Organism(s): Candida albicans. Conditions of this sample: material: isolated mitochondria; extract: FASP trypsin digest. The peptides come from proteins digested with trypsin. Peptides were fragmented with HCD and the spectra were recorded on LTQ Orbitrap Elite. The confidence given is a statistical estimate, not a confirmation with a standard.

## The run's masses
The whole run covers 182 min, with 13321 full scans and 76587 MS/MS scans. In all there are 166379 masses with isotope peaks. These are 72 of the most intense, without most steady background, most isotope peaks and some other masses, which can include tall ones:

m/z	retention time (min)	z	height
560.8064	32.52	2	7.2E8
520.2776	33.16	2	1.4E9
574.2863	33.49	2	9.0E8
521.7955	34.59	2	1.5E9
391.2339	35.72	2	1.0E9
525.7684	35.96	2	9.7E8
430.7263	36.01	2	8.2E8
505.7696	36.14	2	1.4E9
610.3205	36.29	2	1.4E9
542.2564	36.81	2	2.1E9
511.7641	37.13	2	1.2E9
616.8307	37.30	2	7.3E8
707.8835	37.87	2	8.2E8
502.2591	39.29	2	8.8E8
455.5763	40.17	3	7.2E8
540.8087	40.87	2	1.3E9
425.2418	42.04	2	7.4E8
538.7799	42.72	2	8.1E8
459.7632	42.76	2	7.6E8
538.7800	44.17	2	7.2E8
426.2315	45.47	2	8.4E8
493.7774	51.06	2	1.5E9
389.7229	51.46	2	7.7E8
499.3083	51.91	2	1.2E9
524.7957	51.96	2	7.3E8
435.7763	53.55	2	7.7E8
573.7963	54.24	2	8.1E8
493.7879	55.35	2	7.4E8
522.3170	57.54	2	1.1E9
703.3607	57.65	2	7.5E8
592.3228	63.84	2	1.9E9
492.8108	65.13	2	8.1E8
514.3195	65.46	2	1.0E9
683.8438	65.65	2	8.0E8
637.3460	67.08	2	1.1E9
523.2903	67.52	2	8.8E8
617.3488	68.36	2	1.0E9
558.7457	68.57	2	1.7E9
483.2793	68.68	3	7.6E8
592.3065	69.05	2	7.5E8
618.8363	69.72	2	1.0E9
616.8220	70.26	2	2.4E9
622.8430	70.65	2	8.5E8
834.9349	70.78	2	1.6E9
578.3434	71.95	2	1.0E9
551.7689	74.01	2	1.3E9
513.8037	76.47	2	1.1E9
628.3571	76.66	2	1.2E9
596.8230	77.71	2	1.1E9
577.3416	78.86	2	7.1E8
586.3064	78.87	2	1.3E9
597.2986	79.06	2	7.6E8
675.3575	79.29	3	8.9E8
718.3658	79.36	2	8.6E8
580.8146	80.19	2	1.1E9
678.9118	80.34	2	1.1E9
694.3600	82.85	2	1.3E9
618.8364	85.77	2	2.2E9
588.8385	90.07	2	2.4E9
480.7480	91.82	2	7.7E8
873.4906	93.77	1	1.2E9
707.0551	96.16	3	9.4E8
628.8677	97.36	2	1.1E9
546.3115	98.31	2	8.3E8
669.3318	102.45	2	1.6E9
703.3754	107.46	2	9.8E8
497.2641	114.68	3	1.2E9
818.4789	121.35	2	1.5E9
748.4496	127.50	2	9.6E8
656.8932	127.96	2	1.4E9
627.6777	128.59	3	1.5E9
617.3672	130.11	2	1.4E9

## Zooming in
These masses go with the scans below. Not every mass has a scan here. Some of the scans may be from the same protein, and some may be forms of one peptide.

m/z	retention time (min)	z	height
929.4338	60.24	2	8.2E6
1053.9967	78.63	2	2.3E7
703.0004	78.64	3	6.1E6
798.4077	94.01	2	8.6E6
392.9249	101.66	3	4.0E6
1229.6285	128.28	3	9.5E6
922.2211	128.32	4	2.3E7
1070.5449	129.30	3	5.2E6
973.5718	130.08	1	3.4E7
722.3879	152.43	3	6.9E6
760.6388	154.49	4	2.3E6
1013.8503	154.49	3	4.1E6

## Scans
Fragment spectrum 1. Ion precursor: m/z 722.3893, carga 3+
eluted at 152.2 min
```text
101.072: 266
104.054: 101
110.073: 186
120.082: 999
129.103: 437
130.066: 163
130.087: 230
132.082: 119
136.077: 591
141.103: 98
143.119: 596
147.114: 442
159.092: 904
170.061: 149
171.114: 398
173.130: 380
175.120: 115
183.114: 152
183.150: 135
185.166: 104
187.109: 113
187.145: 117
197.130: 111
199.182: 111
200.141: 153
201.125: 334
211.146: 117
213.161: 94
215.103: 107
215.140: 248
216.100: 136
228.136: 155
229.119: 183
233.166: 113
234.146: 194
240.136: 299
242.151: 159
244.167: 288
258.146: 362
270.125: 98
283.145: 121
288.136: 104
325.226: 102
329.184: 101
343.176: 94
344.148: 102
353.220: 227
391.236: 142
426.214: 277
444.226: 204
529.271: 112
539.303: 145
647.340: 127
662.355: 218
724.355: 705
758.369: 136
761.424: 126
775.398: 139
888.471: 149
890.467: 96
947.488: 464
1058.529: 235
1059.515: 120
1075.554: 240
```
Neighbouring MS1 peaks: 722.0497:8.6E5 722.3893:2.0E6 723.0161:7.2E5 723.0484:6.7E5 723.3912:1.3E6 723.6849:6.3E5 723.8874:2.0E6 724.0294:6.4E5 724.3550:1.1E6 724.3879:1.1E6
Call: LDNSGINTVFTLIQSGNLEK with an M+2 precursor (prob. 0.80) / LDN[Deamidated]SGINTVFTLIQSGNLEK with an M+1 precursor (prob. 0.05)
Deamidation and a 13C precursor both add about 1 Da.
From: Protein transport protein sec16 (CAALFM_C503140CA, A0A1D8PNM2)
What each peak is, taking the likeliest candidate: 147.11 (y1), 647.34 (y6), 775.40 (y7), 229.12 (b2), 129.10 (y1-H2O), 130.09 (y1-NH3), 258.15 (y2-H2O), 758.37 (y7-NH3), 201.13 (a2), 329.18 (internal INT), 101.07 (Q immonium), 120.08 (F immonium)

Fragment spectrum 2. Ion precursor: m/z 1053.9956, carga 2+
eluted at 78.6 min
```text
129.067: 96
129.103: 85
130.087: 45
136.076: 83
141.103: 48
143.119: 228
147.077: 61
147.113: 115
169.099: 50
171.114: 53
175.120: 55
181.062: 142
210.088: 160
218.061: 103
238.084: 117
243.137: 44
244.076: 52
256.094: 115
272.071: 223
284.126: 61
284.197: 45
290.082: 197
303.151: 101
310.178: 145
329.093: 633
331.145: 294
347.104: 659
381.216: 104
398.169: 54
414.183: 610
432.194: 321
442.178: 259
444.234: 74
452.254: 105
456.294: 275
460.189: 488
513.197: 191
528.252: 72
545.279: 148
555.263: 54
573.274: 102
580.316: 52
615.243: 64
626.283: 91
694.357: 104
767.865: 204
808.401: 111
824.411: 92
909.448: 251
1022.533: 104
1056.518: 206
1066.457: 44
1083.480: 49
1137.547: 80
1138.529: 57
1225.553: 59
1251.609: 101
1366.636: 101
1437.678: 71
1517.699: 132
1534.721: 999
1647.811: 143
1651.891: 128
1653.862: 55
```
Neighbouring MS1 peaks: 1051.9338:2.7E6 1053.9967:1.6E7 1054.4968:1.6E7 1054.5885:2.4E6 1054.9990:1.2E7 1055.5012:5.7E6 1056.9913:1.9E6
Call: EC[Carbamidomethyl]GILPADNDITNNQAAYK (prob. 0.99)
From: a variant or close relative of Uncharacterized protein (CAALFM_C207550WA, A0A1D8PHY0)
What each peak is: 147.11 (y1), 310.18 (y2), 381.22 (y3), 452.25 (y4), 580.32 (y5), 694.36 (y6), 808.40 (y7), 909.45 (y8), 1022.53 (y9), 1251.61 (y11), 1366.64 (y12), 1437.68 (y13), 1534.72 (y14), 767.87 (y14++), 1647.81 (y15), 824.41 (y15++), 290.08 (b2), 347.10 (b3), 460.19 (b4), 573.27 (b5), 129.10 (y1-H2O), 130.09 (y1-NH3), 1517.70 (y14-NH3), 272.07 (b2-H2O), 329.09 (b3-H2O), 442.18 (b4-H2O), 555.26 (b5-H2O), 432.19 (a4), 545.28 (a5), 141.10 (internal PA-CO), 143.12 (internal GI-CO), 169.10 (internal PA), 171.11 (internal GI), 218.06 (internal C[Carbamidomethyl]G), 284.13 (internal PAD), 284.20 (internal GIL), 331.15 (internal C[Carbamidomethyl]GI), 398.17 (internal PADN), 444.23 (internal C[Carbamidomethyl]GIL), 513.20 (internal PADND), 626.28 (internal PADNDI), 136.08 (Y immonium)

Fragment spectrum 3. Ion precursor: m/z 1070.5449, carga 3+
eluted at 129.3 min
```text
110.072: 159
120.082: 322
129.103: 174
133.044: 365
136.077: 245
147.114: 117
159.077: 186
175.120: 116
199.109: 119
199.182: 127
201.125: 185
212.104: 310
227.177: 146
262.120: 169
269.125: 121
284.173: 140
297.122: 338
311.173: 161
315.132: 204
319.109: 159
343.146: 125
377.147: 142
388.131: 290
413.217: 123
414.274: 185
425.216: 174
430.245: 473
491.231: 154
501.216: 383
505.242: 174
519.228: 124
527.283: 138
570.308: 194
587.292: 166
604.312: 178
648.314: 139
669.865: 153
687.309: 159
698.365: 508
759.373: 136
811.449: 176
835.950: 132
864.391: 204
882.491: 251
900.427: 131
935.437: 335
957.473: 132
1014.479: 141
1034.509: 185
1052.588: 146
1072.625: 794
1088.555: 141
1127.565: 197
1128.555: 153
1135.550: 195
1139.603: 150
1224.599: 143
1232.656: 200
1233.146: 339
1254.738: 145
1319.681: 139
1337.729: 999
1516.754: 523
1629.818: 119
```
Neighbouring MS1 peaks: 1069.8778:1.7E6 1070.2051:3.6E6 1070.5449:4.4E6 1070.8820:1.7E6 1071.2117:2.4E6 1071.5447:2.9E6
Call: SAC[Carbamidomethyl]SILNPNVNFDVNNLPTSGLAIGATNAHK (prob. 0.90)
From: Protein transport protein sec16 (CAALFM_C503140CA, A0A1D8PNM2)
What each peak is: 147.11 (y1), 284.17 (y2), 570.31 (y5), 698.37 (y7), 811.45 (y8), 882.49 (y9), 1052.59 (y11), 1139.60 (y12), 1337.73 (y14), 1232.66 (y24++), 159.08 (b2), 319.11 (b3), 519.23 (b5), 957.47 (b9), 129.10 (y1-H2O), 388.13 (b4-H2O), 501.22 (b5-H2O), 491.23 (a5), 311.17 (internal PNV), 377.15 (internal NFD), 425.22 (internal NPNV), 110.07 (H immonium), 120.08 (F immonium), 133.04 (C(cam) immonium)

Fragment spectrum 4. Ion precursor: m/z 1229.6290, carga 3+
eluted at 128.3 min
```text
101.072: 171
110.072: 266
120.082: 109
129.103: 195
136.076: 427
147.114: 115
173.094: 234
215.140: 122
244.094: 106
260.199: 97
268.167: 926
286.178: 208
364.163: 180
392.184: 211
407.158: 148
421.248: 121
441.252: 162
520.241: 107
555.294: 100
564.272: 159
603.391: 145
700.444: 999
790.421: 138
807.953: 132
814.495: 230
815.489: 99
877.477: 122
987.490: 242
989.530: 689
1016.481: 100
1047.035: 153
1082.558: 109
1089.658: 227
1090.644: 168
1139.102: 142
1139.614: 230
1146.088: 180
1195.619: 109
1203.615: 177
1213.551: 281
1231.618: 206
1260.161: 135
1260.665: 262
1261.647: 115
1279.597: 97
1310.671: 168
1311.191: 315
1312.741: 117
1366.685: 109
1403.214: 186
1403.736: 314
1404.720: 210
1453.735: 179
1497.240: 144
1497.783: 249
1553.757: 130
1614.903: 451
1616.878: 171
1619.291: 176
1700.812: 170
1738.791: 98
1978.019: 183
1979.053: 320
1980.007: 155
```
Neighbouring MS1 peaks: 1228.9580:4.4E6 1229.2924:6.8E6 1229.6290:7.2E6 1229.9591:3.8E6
Call: ATIYDQSTGQTIELADPEHPELADFKNPPFVLK with an M+2 precursor (prob. 0.95)
From: Uncharacterized protein (CAALFM_C207550WA, A0A1D8PHY0)
What each peak is: 147.11 (y1), 260.20 (y2), 603.39 (y5), 700.44 (y6), 814.50 (y7), 1089.66 (y9), 1614.90 (y14), 807.95 (y14++), 1978.02 (y17), 989.53 (y17++), 1047.04 (y18++), 1082.56 (y19++), 1139.10 (y20++), 1203.62 (y21++), 1260.16 (y22++), 1310.67 (y23++), 1403.21 (y25++), 1453.74 (y26++), 1497.24 (y27++), 173.09 (b2), 286.18 (b3), 564.27 (b5), 1279.60 (b12), 129.10 (y1-H2O), 268.17 (b3-H2O), 215.14 (internal TI), 244.09 (internal DQ), 364.16 (internal PEH), 392.18 (internal IYD), 407.16 (internal YDQ), 441.25 (internal PPFV), 520.24 (internal IYDQ), 101.07 (Q immonium), 110.07 (H immonium), 120.08 (F immonium), 136.08 (Y immonium), 1139.61 (y20++ isotope), 1260.67 (y22++ isotope)

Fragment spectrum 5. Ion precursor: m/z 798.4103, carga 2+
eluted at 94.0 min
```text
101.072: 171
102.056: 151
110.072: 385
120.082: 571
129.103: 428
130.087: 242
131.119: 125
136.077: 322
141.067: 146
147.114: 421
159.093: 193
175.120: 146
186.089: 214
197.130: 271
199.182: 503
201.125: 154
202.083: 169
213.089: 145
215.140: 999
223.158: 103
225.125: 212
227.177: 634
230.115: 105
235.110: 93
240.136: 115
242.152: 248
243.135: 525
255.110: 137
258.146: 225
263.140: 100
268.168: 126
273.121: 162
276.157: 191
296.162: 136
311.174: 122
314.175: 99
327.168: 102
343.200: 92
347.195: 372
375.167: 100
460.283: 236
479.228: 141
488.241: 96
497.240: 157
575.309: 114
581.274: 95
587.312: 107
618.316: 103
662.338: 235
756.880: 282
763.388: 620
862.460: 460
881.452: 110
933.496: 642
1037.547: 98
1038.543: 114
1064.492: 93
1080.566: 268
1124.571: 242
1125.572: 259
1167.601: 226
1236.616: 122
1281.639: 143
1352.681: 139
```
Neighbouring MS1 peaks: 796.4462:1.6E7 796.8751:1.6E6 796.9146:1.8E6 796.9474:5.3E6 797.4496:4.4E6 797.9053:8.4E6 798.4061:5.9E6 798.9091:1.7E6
Call: no confident match

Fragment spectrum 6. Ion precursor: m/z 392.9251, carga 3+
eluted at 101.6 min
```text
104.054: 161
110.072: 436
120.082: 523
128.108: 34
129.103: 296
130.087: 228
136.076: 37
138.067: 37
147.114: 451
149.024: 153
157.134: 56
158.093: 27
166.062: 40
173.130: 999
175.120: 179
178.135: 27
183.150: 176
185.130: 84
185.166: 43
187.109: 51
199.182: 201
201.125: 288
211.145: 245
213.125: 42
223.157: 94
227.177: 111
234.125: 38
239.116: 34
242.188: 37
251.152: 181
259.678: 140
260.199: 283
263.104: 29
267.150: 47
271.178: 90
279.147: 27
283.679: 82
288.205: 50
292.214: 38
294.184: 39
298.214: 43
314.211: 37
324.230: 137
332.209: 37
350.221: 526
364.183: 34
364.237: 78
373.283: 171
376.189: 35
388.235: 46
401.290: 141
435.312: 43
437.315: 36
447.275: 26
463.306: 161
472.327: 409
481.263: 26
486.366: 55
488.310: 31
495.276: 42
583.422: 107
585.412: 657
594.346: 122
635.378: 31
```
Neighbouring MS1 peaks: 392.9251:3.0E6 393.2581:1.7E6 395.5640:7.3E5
Call: VLHIMPIILK (prob. 0.99)
From: Protein transport protein sec16 (CAALFM_C503140CA, A0A1D8PNM2)
What each peak is: 147.11 (y1), 260.20 (y2), 373.28 (y3), 486.37 (y4), 583.42 (y5), 292.21 (y5++), 350.22 (b3), 463.31 (b4), 594.35 (b5), 129.10 (y1-H2O), 130.09 (y1-NH3), 242.19 (y2-H2O), 332.21 (b3-H2O), 185.17 (a2), 435.31 (a4), 324.23 (internal PII), 364.24 (internal LHI), 437.32 (internal PIIL), 495.28 (internal LHIM), 104.05 (M immonium), 110.07 (H immonium)

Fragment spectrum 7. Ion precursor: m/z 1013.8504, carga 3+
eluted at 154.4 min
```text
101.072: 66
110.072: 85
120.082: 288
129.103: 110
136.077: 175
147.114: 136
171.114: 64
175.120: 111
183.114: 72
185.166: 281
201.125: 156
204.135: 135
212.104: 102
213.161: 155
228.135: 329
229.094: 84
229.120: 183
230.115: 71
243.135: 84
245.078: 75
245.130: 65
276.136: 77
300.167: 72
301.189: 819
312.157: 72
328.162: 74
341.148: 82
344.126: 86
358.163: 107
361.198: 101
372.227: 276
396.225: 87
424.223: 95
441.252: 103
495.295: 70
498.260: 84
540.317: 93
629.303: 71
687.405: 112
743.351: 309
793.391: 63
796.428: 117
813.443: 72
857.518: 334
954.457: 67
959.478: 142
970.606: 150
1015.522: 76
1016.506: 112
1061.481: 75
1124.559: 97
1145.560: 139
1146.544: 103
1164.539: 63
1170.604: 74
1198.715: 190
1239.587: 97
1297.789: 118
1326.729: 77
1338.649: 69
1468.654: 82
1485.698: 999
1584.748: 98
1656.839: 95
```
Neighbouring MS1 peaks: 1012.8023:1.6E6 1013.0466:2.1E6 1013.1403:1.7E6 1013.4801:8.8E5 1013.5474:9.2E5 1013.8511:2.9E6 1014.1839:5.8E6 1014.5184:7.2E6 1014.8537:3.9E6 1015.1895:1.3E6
Call: VLGGNVSSVIEDLTAVPNEGEYANLHWR (prob. 0.90)
From: Protein transport protein sec16 (CAALFM_C503140CA, A0A1D8PNM2)
What each peak is: 175.12 (y1), 361.20 (y2), 498.26 (y3), 796.43 (y6), 959.48 (y7), 1145.56 (y9), 1485.70 (y12), 743.35 (y12++), 1584.75 (y13), 213.16 (b2), 441.25 (b5), 540.32 (b6), 813.44 (b9), 1170.60 (b12), 1468.65 (y12-NH3), 424.22 (b5-NH3), 185.17 (a2), 228.14 (internal LGG), 229.09 (internal GGN), 328.16 (internal GGNV), 341.15 (internal PNE), 358.16 (internal IED), 110.07 (H immonium), 136.08 (Y immonium)

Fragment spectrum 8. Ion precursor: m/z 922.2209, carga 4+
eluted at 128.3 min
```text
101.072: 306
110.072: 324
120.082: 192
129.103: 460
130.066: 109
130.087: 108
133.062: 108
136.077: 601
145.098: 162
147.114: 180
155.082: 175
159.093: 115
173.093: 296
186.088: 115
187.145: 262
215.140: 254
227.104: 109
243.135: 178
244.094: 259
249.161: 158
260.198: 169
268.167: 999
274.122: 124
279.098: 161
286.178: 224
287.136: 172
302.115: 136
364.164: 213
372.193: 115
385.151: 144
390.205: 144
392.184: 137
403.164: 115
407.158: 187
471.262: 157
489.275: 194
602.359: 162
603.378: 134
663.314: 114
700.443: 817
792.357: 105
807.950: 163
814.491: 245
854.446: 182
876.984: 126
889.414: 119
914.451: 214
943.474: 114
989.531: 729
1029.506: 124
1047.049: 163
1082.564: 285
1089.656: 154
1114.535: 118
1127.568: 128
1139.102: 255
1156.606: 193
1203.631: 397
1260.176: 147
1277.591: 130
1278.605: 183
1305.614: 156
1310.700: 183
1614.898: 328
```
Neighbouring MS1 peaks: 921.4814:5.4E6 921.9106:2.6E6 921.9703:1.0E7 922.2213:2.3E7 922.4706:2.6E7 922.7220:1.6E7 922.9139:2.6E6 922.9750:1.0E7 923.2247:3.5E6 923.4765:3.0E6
Call: ATIYDQSTGQTIELADPEHPELADFKNPPFVLK with an M+1 precursor (prob. 0.95)
From: Uncharacterized protein (CAALFM_C207550WA, A0A1D8PHY0)
What each peak is: 147.11 (y1), 260.20 (y2), 603.38 (y5), 700.44 (y6), 814.49 (y7), 1089.66 (y9), 1614.90 (y14), 807.95 (y14++), 989.53 (y17++), 1047.05 (y18++), 1082.56 (y19++), 1139.10 (y20++), 1203.63 (y21++), 1260.18 (y22++), 1310.70 (y23++), 173.09 (b2), 286.18 (b3), 129.10 (y1-H2O), 130.09 (y1-NH3), 155.08 (b2-H2O), 268.17 (b3-H2O), 145.10 (a2), 186.09 (internal GQ), 187.15 (internal TI-CO), 215.14 (internal TI), 227.10 (internal PE), 243.14 (internal IE), 244.09 (internal DQ), 279.10 (internal YD), 287.14 (internal TGQ), 364.16 (internal PEH), 392.18 (internal IYD), 407.16 (internal YDQ), 101.07 (Q immonium), 110.07 (H immonium), 120.08 (F immonium), 136.08 (Y immonium)

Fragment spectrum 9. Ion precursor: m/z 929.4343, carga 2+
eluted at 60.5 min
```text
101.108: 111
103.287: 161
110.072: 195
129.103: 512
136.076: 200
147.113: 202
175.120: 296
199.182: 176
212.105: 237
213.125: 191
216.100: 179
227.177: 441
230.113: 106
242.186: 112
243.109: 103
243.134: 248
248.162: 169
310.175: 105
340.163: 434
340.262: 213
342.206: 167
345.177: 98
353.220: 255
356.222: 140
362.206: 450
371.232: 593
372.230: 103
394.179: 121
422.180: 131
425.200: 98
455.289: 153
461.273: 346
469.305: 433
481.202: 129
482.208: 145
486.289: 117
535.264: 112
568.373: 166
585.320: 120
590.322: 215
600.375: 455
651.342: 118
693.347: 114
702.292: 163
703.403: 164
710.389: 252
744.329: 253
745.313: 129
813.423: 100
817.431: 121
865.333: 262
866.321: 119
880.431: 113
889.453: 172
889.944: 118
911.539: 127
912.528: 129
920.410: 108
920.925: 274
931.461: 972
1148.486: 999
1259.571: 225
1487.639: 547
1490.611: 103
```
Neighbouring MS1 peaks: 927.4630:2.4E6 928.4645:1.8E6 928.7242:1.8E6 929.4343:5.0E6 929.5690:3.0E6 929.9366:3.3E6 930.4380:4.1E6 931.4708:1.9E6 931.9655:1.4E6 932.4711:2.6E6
Call: none found

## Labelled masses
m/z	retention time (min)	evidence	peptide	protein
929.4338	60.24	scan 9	no label	-
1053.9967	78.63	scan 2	EC[Carbamidomethyl]GILPADNDITNNQAAYK	a variant or close relative of Uncharacterized protein (A0A1D8PHY0)
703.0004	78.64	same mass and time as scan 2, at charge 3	EC[Carbamidomethyl]GILPADNDITNNQAAYK	a variant or close relative of Uncharacterized protein (A0A1D8PHY0)
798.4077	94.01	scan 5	no label	-
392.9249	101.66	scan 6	VLHIMPIILK	Protein transport protein sec16 (A0A1D8PNM2)
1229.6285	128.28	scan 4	ATIYDQSTGQTIELADPEHPELADFKNPPFVLK with an M+2 precursor	Uncharacterized protein (A0A1D8PHY0)
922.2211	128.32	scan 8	ATIYDQSTGQTIELADPEHPELADFKNPPFVLK with an M+1 precursor	Uncharacterized protein (A0A1D8PHY0)
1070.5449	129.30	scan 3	SAC[Carbamidomethyl]SILNPNVNFDVNNLPTSGLAIGATNAHK	Protein transport protein sec16 (A0A1D8PNM2)
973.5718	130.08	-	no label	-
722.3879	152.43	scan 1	LDNSGINTVFTLIQSGNLEK with an M+2 precursor (uncertain)	Protein transport protein sec16 (A0A1D8PNM2)
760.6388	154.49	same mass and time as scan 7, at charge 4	VLGGNVSSVIEDLTAVPNEGEYANLHWR	Protein transport protein sec16 (A0A1D8PNM2)
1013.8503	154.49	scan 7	VLGGNVSSVIEDLTAVPNEGEYANLHWR	Protein transport protein sec16 (A0A1D8PNM2)

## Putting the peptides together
- Scans 1, 3, 6 and 7: 4 peptides of Protein transport protein sec16 (CAALFM_C503140CA, A0A1D8PNM2). These scans cover residues 907-957 and 1001-1038 of its 2091 residues.
- Scans 2, 4 and 8: 2 peptides of Uncharacterized protein (CAALFM_C207550WA, A0A1D8PHY0) or of its close relatives.